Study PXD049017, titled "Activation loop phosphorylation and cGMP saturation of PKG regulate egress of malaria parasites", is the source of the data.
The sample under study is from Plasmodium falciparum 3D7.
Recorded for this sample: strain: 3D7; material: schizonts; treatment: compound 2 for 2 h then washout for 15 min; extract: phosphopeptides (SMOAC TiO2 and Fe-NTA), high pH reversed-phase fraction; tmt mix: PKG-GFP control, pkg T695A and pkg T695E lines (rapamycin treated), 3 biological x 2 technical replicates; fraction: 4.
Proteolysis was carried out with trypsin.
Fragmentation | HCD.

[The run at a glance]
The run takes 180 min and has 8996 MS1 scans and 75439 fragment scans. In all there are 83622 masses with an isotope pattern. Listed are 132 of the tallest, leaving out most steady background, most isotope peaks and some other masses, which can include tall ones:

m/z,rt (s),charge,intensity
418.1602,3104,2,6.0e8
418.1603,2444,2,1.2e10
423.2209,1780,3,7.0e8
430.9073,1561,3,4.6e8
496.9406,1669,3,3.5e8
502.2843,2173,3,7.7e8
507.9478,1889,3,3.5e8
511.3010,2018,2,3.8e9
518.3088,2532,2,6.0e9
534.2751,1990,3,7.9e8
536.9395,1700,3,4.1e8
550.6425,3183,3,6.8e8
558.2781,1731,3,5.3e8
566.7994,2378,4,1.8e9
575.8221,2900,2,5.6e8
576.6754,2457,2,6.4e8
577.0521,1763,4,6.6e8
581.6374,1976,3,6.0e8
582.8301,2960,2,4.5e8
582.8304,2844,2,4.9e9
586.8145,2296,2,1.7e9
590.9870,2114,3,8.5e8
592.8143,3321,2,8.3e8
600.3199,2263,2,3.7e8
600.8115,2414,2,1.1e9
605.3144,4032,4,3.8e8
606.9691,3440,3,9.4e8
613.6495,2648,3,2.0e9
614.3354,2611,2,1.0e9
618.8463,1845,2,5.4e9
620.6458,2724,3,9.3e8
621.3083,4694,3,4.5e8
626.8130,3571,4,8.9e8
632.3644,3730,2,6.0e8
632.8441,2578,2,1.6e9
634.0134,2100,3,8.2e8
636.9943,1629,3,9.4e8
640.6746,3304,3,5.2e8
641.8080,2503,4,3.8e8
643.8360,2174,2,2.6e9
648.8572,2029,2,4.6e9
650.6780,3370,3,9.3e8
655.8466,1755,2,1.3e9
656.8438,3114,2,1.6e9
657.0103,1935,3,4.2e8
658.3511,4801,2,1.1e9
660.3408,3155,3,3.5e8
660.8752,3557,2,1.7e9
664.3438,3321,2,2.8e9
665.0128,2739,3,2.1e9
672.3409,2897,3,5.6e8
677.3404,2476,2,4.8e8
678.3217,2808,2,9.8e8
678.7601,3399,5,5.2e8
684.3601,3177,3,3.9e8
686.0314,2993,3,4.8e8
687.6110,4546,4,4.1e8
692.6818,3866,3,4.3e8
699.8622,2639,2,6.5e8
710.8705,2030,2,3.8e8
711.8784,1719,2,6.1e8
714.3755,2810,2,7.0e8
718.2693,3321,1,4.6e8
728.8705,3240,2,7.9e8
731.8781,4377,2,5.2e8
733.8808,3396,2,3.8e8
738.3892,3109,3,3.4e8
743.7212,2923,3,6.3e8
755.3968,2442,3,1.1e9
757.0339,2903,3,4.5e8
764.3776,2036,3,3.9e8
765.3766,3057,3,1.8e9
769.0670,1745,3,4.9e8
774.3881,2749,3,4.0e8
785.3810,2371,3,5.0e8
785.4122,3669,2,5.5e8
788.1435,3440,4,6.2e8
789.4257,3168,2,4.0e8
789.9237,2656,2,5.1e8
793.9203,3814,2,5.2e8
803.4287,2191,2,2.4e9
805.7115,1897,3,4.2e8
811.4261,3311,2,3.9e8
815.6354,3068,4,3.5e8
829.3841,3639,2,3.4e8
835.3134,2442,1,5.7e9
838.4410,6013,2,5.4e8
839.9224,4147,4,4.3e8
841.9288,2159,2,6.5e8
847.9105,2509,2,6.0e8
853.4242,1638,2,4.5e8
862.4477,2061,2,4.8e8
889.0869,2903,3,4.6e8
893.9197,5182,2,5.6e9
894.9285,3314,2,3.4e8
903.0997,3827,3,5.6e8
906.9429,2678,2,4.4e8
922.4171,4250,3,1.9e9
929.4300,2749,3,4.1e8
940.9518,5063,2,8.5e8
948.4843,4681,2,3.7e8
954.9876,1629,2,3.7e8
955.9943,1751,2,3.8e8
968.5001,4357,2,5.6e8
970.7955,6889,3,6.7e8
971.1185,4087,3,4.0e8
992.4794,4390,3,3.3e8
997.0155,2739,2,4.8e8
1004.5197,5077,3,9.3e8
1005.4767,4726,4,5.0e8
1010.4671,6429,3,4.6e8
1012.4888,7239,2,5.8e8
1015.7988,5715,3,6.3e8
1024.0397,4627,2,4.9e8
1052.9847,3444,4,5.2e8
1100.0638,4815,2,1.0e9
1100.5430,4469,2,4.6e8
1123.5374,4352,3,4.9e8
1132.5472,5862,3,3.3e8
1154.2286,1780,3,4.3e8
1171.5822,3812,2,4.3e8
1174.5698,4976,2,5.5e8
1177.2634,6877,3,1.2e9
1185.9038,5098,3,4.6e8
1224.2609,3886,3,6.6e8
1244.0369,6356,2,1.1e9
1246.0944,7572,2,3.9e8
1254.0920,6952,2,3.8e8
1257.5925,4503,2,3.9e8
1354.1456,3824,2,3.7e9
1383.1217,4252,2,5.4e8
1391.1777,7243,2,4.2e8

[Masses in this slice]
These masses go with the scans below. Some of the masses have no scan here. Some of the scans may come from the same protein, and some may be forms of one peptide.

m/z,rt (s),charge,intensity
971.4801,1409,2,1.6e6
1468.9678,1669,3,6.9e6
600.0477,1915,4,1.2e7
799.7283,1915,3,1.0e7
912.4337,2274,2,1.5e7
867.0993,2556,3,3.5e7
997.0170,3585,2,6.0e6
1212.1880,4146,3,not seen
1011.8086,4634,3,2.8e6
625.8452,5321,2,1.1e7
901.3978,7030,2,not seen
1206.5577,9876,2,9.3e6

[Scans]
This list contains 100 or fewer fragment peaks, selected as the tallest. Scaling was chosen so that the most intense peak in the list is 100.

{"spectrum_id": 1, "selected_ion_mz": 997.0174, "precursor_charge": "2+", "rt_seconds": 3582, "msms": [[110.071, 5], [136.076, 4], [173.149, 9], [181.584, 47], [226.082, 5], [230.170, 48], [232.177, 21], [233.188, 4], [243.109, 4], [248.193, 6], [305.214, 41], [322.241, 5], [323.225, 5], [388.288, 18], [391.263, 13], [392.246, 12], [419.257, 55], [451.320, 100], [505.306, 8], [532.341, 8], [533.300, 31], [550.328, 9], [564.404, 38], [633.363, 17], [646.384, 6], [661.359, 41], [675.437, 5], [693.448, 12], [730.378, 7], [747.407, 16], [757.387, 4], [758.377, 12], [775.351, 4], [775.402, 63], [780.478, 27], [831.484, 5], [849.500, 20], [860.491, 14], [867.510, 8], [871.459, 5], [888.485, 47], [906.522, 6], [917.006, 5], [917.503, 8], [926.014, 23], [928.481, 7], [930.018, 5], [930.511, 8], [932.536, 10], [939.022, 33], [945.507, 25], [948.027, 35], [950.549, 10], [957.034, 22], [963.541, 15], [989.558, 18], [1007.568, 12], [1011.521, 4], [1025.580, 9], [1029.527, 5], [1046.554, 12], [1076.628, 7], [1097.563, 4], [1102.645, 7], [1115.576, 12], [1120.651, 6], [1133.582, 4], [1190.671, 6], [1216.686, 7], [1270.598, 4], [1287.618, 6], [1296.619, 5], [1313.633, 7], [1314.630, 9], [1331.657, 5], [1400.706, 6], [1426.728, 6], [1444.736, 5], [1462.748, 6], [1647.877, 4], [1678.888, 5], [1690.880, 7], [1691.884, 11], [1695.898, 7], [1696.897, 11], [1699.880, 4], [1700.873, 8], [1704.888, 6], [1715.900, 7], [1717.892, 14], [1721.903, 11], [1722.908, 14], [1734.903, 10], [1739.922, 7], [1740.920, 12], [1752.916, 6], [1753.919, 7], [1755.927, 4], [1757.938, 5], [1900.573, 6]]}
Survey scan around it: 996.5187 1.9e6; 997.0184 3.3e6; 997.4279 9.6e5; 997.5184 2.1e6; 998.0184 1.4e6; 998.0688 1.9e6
Ion assignments: 243.109 is int(NQ); 305.214 is cleaved tag; 391.263 is a1; 419.257 is b1; 451.320 is y1; 505.306 is a2; 533.300 is b2; 564.404 is y2; 633.363 is a3; 661.359 is b3; 675.437 is y3-H2O; 693.448 is y3; 747.407 is a4; 757.387 is b4-H2O; 758.377 is b4-NH3; 775.402 is b4; 780.478 is y4; 849.500 is y5-H3PO4; 860.491 is a5; 871.459 is b5-NH3; 888.485 is b5; 928.481 is b6-NH3; 945.507 is b6; 948.027 is parent-H3PO4^2; 950.549 is y6-H3PO4; 1007.568 is y7-H3PO4; 1029.527 is b7-NH3; 1046.554 is b7; 1115.576 is b8-H3PO4; 1120.651 is y8-H3PO4; 1331.657 is b10-H3PO4; 1444.736 is b11-H3PO4
Candidate: (+304.21)-NNQNLGTS(+79.97)SELK(+304.21)
Estimated probability: 0.85
Alternatives: (+304.21)-NNQNLGTSS(+79.97)ELK(+304.21), 0.10
From: ATP-dependent RNA helicase, putative (PF3D7_0602100, C6KSM1)

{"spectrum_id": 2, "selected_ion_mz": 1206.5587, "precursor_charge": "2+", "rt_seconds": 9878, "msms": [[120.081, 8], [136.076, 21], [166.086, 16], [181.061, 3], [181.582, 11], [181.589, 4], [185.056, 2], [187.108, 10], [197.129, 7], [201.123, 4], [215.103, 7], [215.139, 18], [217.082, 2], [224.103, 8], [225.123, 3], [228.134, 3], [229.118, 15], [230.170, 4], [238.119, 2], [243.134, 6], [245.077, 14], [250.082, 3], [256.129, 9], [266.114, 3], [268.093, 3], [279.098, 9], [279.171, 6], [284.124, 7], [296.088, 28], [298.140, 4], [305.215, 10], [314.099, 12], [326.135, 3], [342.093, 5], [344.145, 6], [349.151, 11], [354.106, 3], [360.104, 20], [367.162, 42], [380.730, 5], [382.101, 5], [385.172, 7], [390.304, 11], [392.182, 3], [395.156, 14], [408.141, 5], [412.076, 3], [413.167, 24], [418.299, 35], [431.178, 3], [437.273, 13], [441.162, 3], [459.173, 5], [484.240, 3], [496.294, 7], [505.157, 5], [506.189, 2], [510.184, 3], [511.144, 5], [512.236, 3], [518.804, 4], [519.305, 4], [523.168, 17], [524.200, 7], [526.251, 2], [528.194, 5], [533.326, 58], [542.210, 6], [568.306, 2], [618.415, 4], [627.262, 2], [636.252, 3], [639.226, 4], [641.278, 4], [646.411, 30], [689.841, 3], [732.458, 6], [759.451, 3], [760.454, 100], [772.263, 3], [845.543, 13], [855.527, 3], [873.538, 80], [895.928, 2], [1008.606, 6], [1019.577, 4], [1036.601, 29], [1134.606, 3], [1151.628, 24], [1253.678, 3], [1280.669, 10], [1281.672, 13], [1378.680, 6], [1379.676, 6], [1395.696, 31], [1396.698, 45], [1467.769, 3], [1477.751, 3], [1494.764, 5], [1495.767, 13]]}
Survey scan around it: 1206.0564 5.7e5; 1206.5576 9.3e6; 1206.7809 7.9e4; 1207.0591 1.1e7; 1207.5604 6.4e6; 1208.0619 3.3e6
Ion assignments: 120.081 is imm(F); 136.076 is imm(Y); 166.086 is y1; 187.108 is int(DV-CO); 201.123 is int(DL-CO); 215.103 is int(DV); 215.139 is int(EL-CO); 217.082 is int(DE-CO); 225.123 is int(EL-H2O); 228.134 is int(LN); 229.118 is int(DL); 243.134 is int(EL); 245.077 is int(DE); 279.098 is int(YD); 279.171 is y2; 305.215 is cleaved tag; 326.135 is int(EDV-H2O); 342.093 is int(DED-H2O); 344.145 is int(EDV); 360.104 is int(DED); 382.101 is int(S(+79.97)DV); 390.304 is a1; 392.182 is int(LYD); 408.141 is int(YDE); 412.076 is int(ES(+79.97)D); 418.299 is b1; 459.173 is int(DEDV); 511.144 is int(DVES(+79.97)); 523.168 is int(YDED); 533.326 is b2; 618.415 is a3; 646.411 is b3; 732.458 is a4; 760.454 is b4; 845.543 is a5; 855.527 is b5-H2O; 873.538 is b5; 1008.606 is a6; 1019.577 is b6-NH3; 1036.601 is b6; 1134.606 is b7-NH3; 1151.628 is b7; 1280.669 is b8; 1281.672 is b8+i; 1378.680 is b9-NH3; 1379.676 is b9-NH3+i; 1395.696 is b9; 1396.698 is b9+i; 1477.751 is b10-NH3; 1494.764 is b10
Candidate: (+304.21)-IDLNLYDEDVES(+79.97)DVELF
Estimated probability: 0.99
Alternatives: n/a
From: Eukaryotic peptide chain release factor subunit 1 (PF3D7_0212300, O96203)

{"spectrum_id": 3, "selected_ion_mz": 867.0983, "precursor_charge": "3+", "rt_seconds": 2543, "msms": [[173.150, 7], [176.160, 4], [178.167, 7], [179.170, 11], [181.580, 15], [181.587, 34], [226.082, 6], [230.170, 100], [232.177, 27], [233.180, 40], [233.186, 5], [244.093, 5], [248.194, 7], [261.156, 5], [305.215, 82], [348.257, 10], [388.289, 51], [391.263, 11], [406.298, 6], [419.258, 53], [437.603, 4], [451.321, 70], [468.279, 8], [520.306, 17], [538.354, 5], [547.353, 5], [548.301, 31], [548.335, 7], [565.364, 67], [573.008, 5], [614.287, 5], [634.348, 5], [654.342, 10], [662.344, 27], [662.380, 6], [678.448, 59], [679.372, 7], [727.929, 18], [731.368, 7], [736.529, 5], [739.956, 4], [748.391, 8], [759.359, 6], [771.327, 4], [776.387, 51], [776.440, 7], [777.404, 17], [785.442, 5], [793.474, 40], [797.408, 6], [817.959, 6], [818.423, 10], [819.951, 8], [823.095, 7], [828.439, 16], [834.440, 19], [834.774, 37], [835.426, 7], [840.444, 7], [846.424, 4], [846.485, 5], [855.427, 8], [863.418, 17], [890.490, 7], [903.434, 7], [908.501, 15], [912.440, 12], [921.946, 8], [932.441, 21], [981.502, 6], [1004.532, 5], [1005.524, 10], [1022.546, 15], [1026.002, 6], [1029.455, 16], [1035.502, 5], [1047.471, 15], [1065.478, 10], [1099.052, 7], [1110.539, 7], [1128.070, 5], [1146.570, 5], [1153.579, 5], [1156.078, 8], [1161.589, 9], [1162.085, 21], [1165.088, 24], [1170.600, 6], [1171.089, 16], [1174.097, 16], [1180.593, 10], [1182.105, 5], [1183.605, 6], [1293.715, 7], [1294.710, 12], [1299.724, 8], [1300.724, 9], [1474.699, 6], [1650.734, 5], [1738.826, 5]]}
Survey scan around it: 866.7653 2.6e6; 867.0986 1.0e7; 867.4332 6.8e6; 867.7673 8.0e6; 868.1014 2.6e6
Ion assignments: 226.082 is int(EN-H2O); 244.093 is int(EN); 305.215 is cleaved tag; 391.263 is a1; 419.258 is b1; 451.321 is y1; 520.306 is a2; 547.353 is y2-H2O; 548.301 is b2; 548.335 is y2-NH3; 565.364 is y2; 634.348 is a3; 662.344 is b3; 662.380 is int(DK(+304.21)N); 678.448 is y3; 727.929 is y7^2; 748.391 is a4; 759.359 is b4-NH3; 776.387 is b4; 777.404 is int(DK(+304.21)ND); 785.442 is y8^2; 793.474 is y4; 797.408 is b9-H3PO4^2; 819.951 is y9-H3PO4^2; 834.440 is parent-H3PO4^3; 834.774 is parent-H3PO4^3+i; 835.426 is a5; 863.418 is b5; 890.490 is y5-H2O; 908.501 is y5; 932.441 is b6-H3PO4; 1004.532 is y6-H2O; 1005.524 is y6-NH3; 1022.546 is y6; 1026.002 is b13-H3PO4^2; 1047.471 is b7-H3PO4
Candidate: (+304.21)-NENNSS(+79.97)DK(+304.21)NDDINK(+304.21)
Estimated probability: 0.99
Alternatives: n/a
From: Uncharacterized protein (PF3D7_1007400, Q8IJW8)

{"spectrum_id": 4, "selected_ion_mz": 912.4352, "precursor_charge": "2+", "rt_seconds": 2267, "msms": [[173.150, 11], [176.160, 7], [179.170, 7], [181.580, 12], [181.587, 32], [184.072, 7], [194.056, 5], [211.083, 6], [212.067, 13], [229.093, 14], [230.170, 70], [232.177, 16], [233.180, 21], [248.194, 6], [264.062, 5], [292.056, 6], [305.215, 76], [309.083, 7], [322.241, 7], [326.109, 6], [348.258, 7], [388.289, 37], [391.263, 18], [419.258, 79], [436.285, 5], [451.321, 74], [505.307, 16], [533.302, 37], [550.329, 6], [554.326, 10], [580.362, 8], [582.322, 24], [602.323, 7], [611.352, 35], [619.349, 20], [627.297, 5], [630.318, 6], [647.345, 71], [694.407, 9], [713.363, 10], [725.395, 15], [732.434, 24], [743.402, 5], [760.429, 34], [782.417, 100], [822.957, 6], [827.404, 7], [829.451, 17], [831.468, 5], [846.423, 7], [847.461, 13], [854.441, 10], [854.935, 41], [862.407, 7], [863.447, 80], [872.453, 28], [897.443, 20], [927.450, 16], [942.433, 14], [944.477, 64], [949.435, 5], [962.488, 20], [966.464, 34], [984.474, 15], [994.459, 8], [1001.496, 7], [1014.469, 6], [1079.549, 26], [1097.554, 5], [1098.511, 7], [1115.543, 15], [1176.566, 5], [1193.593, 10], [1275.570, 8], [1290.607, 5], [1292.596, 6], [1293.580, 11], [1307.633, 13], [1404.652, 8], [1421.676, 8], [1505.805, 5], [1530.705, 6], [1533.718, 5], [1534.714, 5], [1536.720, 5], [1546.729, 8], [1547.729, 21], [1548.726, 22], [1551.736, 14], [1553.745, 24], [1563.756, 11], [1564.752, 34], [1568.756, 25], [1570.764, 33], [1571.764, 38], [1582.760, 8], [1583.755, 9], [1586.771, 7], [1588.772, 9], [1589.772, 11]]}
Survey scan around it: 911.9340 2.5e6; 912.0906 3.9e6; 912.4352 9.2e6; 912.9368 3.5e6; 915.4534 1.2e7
Ion assignments: 229.093 is int(NN); 305.215 is cleaved tag; 391.263 is a1; 419.258 is b1; 451.321 is y1; 505.307 is a2; 533.302 is b2; 611.352 is y2; 619.349 is a3; 630.318 is b3-NH3; 647.345 is b3; 725.395 is y3; 732.434 is a4; 743.402 is b4-NH3; 760.429 is b4; 782.417 is y4; 829.451 is b5-H3PO4; 863.447 is parent-H3PO4^2; 897.443 is y5; 944.477 is b6-H3PO4; 966.464 is y6-H3PO4; 1001.496 is b7-H3PO4; 1079.549 is y7-H3PO4; 1115.543 is b8-H3PO4; 1193.593 is y8-H3PO4; 1275.570 is b9-H3PO4; 1307.633 is y9-H3PO4
Candidate: (+304.21)-NNNLS(+79.97)DGNC(+57.02)K(+304.21)
Estimated probability: 0.99
Alternatives: n/a
From: KIF-binding protein (PF3D7_1326900, C0H5E2)

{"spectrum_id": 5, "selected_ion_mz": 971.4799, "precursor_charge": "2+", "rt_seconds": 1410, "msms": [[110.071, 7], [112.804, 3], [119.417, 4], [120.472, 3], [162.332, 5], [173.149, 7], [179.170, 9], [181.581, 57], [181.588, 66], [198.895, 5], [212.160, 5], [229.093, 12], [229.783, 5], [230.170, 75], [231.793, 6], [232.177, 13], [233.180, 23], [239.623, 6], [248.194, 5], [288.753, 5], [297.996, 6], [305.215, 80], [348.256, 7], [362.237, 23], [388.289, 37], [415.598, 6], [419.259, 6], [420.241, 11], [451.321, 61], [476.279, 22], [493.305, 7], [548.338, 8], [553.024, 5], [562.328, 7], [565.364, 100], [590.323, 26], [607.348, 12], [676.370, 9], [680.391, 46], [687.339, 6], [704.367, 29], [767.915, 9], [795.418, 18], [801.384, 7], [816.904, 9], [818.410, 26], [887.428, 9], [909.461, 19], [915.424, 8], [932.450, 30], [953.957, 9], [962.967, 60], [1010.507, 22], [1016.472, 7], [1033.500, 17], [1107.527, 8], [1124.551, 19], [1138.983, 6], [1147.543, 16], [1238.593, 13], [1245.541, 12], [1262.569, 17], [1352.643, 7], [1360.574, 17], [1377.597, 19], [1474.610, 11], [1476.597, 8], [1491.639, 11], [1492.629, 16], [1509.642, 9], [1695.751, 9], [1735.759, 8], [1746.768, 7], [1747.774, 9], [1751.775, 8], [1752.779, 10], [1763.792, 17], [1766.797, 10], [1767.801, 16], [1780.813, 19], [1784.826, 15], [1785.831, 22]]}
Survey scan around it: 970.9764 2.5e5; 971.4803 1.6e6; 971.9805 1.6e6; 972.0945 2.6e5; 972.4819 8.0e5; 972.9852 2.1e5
Ion assignments: 229.093 is int(NN); 305.215 is cleaved tag; 362.237 is b1; 451.321 is y1; 476.279 is b2; 548.338 is y2-NH3; 562.328 is a3; 565.364 is y2; 590.323 is b3; 676.370 is a4; 680.391 is y3; 687.339 is b4-NH3; 704.367 is b4; 795.418 is y4; 801.384 is b5-NH3; 818.410 is b5; 909.461 is y5; 915.424 is b6-NH3; 932.450 is b6; 962.967 is parent-NH3^2; 1010.507 is y6; 1016.472 is b7-NH3; 1033.500 is b7; 1107.527 is y7-NH3; 1124.551 is y7; 1147.543 is b8; 1238.593 is y8; 1245.541 is b9-NH3; 1262.569 is b9; 1352.643 is y9; 1360.574 is b10-NH3; 1377.597 is b10; 1474.610 is b11-NH3; 1491.639 is b11
Candidate: (+304.21)-GNNNNNTNDDNK(+304.21)
Estimated probability: 0.99
Alternatives: n/a
From: Uncharacterized protein (PF3D7_1462400, Q8IKL0)

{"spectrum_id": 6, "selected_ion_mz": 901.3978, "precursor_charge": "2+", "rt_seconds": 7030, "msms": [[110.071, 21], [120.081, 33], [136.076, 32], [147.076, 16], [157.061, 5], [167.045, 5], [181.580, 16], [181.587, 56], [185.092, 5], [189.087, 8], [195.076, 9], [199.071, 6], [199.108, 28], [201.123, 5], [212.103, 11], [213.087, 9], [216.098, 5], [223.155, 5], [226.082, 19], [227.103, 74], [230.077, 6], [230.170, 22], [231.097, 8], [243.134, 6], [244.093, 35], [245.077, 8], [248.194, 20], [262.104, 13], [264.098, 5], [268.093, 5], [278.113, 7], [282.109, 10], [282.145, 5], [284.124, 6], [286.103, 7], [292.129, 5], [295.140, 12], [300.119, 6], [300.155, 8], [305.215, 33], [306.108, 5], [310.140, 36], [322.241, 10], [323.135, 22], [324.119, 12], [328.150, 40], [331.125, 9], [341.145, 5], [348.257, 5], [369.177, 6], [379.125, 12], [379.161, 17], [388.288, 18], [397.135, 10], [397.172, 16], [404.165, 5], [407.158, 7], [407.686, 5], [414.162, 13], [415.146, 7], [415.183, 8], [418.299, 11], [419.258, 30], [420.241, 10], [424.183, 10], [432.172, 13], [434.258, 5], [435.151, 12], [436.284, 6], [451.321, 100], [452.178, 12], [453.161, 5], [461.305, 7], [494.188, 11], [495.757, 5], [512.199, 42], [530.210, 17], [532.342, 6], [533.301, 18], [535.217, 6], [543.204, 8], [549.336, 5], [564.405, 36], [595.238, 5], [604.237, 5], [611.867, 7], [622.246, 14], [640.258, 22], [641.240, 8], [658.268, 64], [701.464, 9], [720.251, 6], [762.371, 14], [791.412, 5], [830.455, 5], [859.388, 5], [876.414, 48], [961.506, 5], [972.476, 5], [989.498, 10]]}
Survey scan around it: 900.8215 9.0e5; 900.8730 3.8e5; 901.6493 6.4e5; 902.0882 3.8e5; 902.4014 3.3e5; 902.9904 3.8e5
Ion assignments: no ion series assigned
Candidate: no confident match

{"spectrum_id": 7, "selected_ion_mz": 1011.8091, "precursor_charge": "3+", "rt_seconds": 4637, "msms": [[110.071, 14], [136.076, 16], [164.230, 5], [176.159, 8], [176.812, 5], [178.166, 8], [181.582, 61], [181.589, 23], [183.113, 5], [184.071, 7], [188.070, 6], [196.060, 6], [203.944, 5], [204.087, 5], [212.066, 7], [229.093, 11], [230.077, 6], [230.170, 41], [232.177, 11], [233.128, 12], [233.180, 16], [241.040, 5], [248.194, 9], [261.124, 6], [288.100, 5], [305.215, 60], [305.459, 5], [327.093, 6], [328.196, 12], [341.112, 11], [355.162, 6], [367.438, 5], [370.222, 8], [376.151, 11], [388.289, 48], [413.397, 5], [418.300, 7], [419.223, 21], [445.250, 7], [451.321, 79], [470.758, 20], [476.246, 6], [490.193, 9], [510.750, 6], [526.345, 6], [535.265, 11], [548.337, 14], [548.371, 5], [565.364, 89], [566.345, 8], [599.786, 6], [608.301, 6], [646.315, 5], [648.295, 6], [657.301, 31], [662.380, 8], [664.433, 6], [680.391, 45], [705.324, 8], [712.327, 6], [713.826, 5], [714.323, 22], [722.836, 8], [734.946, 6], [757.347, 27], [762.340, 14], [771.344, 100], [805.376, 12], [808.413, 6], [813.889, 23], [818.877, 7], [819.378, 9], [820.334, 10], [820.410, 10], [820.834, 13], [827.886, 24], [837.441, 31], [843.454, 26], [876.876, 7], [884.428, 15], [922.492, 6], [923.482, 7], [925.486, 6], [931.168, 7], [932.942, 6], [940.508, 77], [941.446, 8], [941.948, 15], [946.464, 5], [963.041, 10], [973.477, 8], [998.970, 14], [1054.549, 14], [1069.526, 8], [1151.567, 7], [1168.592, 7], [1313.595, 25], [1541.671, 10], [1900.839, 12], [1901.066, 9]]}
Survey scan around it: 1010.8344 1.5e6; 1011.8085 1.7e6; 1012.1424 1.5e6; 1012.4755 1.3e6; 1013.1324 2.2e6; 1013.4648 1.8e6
Ion assignments: 136.076 is imm(Y); 229.093 is int(NN); 230.077 is int(DN); 233.128 is int(PY-CO); 261.124 is int(PY); 305.215 is cleaved tag; 376.151 is int(PYD); 419.223 is b5^2; 451.321 is y1; 470.758 is y5^2; 490.193 is int(NPYD); 535.265 is b7-H3PO4^2; 548.337 is y2-NH3; 565.364 is y2; 599.786 is b8-H3PO4^2; 657.301 is b9-H3PO4^2; 662.380 is y3-H2O; 680.391 is y3; 714.323 is b10-H3PO4^2; 771.344 is b11-H3PO4^2; 820.334 is b11^2; 820.410 is b5-NH3; 820.834 is b11^2+i; 827.886 is b12-H3PO4^2; 837.441 is b5; 843.454 is y4; 876.876 is b12^2; 884.428 is b13-H3PO4^2; 922.492 is y5-H2O; 923.482 is y5-NH3; 940.508 is y5; 941.446 is b14-H3PO4^2; 941.948 is b14-H3PO4^2+i; 1054.549 is y6; 1069.526 is b7-H3PO4; 1151.567 is y7-NH3; 1168.592 is y7; 1313.595 is b9-H3PO4; 1541.671 is b11-H3PO4
Candidate: (+304.21)-SSRSDYS(+79.97)EDNNLLNNPYDNK(+304.21)
Estimated probability: 0.99
Alternatives: n/a
From: Uncharacterized protein (PF3D7_1462400, Q8IKL0)

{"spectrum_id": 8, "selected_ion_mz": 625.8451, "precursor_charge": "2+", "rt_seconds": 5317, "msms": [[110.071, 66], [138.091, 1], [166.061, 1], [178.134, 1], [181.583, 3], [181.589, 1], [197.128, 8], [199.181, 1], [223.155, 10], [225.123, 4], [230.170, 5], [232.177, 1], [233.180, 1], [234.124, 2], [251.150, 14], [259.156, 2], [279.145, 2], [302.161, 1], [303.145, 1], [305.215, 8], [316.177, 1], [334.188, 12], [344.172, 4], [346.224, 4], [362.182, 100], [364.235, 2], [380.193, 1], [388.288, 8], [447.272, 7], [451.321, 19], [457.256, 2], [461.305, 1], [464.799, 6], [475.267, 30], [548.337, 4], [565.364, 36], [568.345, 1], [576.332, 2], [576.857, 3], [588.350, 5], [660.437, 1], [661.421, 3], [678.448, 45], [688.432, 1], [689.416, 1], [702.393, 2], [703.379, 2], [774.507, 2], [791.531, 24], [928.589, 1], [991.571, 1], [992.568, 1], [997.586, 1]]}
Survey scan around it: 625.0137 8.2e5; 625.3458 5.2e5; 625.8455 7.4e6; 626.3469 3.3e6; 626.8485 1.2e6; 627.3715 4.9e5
Ion assignments: 110.071 is imm(H); 223.155 is int(IH-CO); 225.123 is b2-H3PO4; 251.150 is int(IH); 305.215 is cleaved tag; 362.182 is b3-H3PO4; 364.235 is int(IHL); 451.321 is y1; 464.799 is y5^2; 475.267 is b4-H3PO4; 548.337 is y2-NH3; 565.364 is y2; 576.857 is parent-H3PO4^2; 588.350 is b5-H3PO4; 660.437 is y3-H2O; 661.421 is y3-NH3; 678.448 is y3; 702.393 is b6-H3PO4; 774.507 is y4-NH3; 791.531 is y4; 928.589 is y5
Candidate: (+42.01)-S(+79.97)IHLLNK(+304.21)
Estimated probability: 0.85
Alternatives: (+42.01)-S(+79.97)IHILNK(+304.21), 0.10
From: T-complex protein 1 subunit zeta (PF3D7_0608700, C6KST5)

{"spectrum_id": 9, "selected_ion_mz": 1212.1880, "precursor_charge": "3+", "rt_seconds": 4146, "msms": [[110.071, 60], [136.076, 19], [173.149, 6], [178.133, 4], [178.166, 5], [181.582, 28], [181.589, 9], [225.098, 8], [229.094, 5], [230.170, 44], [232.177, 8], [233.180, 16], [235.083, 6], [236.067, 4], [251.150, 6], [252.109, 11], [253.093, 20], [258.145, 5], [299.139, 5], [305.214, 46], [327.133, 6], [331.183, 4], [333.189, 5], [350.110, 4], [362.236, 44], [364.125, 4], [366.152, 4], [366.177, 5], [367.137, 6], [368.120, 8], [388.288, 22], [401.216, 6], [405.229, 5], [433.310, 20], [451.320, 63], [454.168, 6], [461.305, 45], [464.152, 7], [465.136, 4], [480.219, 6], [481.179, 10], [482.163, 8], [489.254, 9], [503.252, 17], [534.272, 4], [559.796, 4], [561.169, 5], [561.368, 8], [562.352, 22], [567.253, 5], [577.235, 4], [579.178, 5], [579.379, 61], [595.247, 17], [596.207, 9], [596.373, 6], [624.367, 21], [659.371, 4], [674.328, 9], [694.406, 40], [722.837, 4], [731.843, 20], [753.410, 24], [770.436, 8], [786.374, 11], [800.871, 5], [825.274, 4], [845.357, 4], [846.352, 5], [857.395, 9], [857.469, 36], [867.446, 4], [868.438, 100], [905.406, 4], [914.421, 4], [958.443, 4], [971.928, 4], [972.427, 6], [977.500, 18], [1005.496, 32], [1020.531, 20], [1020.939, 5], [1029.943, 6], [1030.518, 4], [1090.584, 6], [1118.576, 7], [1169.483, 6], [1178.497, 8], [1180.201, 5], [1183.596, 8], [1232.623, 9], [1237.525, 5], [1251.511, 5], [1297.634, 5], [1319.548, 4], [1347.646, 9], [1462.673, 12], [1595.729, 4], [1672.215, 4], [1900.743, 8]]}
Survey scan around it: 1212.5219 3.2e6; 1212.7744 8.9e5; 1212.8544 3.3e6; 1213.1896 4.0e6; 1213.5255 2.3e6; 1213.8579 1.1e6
Ion assignments: 110.071 is imm(H); 136.076 is imm(Y); 305.214 is cleaved tag; 362.236 is b1; 433.310 is a2; 461.305 is b2; 503.252 is b6^2; 596.373 is a3; 624.367 is b3; 753.410 is b4; 868.438 is b5; 977.500 is a6; 1005.496 is b6; 1020.939 is y19^2
Candidate: (+304.21)-GVYEDHHEYC(+57.02)SGDEC(+57.02)ALGNAVEGQFDESR
Estimated probability: 0.35
Alternatives: n/a
From: Surface-associated interspersed protein 4.1 (SURFIN4.1, A0A1S5RDR0), if the peptide is right

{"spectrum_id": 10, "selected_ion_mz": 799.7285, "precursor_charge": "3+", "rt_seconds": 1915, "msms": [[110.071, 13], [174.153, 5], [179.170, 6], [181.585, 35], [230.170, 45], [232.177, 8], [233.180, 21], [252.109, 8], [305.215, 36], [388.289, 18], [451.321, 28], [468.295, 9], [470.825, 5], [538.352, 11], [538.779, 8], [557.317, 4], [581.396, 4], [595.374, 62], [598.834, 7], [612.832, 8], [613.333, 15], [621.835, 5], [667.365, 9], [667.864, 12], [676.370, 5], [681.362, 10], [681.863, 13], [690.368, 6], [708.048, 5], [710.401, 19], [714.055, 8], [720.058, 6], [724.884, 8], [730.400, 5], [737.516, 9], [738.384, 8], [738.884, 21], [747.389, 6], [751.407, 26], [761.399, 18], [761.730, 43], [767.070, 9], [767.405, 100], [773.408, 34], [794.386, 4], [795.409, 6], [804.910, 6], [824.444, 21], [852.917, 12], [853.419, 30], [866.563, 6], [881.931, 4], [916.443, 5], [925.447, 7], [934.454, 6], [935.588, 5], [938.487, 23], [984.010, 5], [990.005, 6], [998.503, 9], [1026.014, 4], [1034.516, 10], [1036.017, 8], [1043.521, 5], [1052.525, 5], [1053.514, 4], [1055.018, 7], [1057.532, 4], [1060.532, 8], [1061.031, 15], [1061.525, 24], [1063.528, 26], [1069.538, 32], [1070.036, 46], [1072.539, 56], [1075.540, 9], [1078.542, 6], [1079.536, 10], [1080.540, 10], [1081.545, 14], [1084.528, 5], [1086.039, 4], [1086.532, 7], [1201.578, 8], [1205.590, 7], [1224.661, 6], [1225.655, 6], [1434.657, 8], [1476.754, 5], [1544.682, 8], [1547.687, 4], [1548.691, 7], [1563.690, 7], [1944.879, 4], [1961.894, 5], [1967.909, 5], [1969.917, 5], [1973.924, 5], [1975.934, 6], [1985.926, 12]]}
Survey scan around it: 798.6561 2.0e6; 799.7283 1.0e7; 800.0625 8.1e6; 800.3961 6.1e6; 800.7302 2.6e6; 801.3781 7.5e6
Ion assignments: 110.071 is imm(H); 305.215 is cleaved tag; 451.321 is y1; 468.295 is b3-H3PO4^2; 538.352 is y2; 595.374 is y3; 612.832 is b5-H3PO4^2; 681.362 is b6-H3PO4^2; 681.863 is b6-H3PO4^2+i; 710.401 is y4; 737.516 is b1; 738.384 is b7-H3PO4^2; 767.070 is parent-H3PO4^3; 795.409 is b8-H3PO4^2; 824.444 is y5; 852.917 is b9-H3PO4^2; 866.563 is b2; 935.588 is b3-H3PO4; 938.487 is y6; 1057.532 is y7-H2O; 1075.540 is y7; 1224.661 is b5-H3PO4; 1225.655 is b5-H3PO4+i
Candidate: (+304.21)-K(+304.21)ES(+79.97)C(+57.02)EHNNDGSK(+304.21)
Estimated probability: 0.99
Alternatives: n/a
From: Uncharacterized protein (PF3D7_1462400, Q8IKL0)

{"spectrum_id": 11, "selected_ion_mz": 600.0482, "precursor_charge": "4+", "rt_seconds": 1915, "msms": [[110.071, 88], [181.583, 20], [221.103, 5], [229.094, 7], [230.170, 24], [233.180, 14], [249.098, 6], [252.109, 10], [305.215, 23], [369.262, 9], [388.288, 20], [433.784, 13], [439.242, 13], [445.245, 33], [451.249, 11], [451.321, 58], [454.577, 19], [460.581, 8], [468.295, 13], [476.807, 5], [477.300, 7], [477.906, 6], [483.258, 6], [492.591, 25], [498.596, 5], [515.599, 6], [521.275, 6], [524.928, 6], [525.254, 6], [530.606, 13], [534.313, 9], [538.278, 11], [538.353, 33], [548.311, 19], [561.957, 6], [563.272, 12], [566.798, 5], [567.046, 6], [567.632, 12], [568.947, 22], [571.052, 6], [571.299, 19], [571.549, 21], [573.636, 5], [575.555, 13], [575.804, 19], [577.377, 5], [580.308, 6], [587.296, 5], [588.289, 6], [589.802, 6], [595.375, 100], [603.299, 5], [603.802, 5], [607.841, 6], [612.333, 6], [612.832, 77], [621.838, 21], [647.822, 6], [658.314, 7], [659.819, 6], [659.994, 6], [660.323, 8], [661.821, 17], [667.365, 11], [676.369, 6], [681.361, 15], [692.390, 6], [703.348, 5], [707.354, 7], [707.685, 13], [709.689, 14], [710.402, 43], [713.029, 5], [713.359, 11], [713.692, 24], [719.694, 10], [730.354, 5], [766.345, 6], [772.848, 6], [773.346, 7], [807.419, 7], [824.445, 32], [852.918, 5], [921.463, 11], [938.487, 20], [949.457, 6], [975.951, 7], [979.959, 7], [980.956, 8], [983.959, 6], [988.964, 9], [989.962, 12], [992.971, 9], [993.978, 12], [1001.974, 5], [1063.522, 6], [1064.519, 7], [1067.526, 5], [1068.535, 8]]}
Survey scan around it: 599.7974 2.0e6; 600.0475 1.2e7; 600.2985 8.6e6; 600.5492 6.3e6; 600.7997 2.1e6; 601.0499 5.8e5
The same neutral mass as scan 10, in a different charge state and at about the same time. The peaks in common include that scan's y1, y2, y3, y4, y5 and y6.
Ion assignments: 110.071 is imm(H); 229.094 is int(NN); 252.109 is int(HN); 305.215 is cleaved tag; 369.262 is b1^2; 433.784 is b2^2; 451.321 is y1; 468.295 is b3-H3PO4^2; 525.254 is b7^3; 538.278 is y7^2; 538.353 is y2; 548.311 is b4-H3PO4^2; 575.555 is parent-H3PO4^4; 575.804 is parent-H3PO4^4+i; 588.289 is b4-H2O^2; 595.375 is y3; 612.832 is b5-H3PO4^2; 661.821 is b5^2; 681.361 is b6-H3PO4^2; 692.390 is y4-H2O; 710.402 is y4; 730.354 is b6^2; 807.419 is y5-NH3; 824.445 is y5; 852.918 is b9-H3PO4^2; 921.463 is y6-NH3; 938.487 is y6
Candidate: (+304.21)-K(+304.21)ES(+79.97)C(+57.02)EHNNDGSK(+304.21)
Estimated probability: 0.99
Alternatives: n/a
From: Uncharacterized protein (PF3D7_1462400, Q8IKL0)

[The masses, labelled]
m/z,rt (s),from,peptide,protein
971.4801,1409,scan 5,(+304.21)-GNNNNNTNDDNK(+304.21),Uncharacterized protein (Q8IKL0)
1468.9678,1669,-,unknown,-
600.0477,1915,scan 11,(+304.21)-K(+304.21)ES(+79.97)C(+57.02)EHNNDGSK(+304.21),Uncharacterized protein (Q8IKL0)
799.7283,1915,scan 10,(+304.21)-K(+304.21)ES(+79.97)C(+57.02)EHNNDGSK(+304.21),Uncharacterized protein (Q8IKL0)
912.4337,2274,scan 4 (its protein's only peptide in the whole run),(+304.21)-NNNLS(+79.97)DGNC(+57.02)K(+304.21),KIF-binding protein (C0H5E2) (rests on one peptide)
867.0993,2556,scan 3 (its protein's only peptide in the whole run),(+304.21)-NENNSS(+79.97)DK(+304.21)NDDINK(+304.21),Uncharacterized protein (Q8IJW8) (rests on one peptide)
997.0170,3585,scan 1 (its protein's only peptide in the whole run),(+304.21)-NNQNLGTS(+79.97)SELK(+304.21) (site uncertain),"ATP-dependent RNA helicase, putative (C6KSM1) (rests on one peptide)"
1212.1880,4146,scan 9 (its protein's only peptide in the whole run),(+304.21)-GVYEDHHEYC(+57.02)SGDEC(+57.02)ALGNAVEGQFDESR (only a guess),"SURFIN4.1, if the peptide is right (rests on one peptide)"
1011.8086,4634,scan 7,(+304.21)-SSRSDYS(+79.97)EDNNLLNNPYDNK(+304.21),Uncharacterized protein (Q8IKL0)
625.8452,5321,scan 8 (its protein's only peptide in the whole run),(+42.01)-S(+79.97)IHLLNK(+304.21),T-complex protein 1 subunit zeta (C6KST5) (rests on one peptide)
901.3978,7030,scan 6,unknown,-
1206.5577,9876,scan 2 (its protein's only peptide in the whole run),(+304.21)-IDLNLYDEDVES(+79.97)DVELF,Eukaryotic peptide chain release factor subunit 1 (O96203) (rests on one peptide)

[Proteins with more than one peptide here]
- Scans 5, 7, 10 and 11: 3 peptides of Uncharacterized protein (PF3D7_1462400, Q8IKL0). These scans cover residues 278-289, 569-588 and 2879-2890 of its 3322 residues.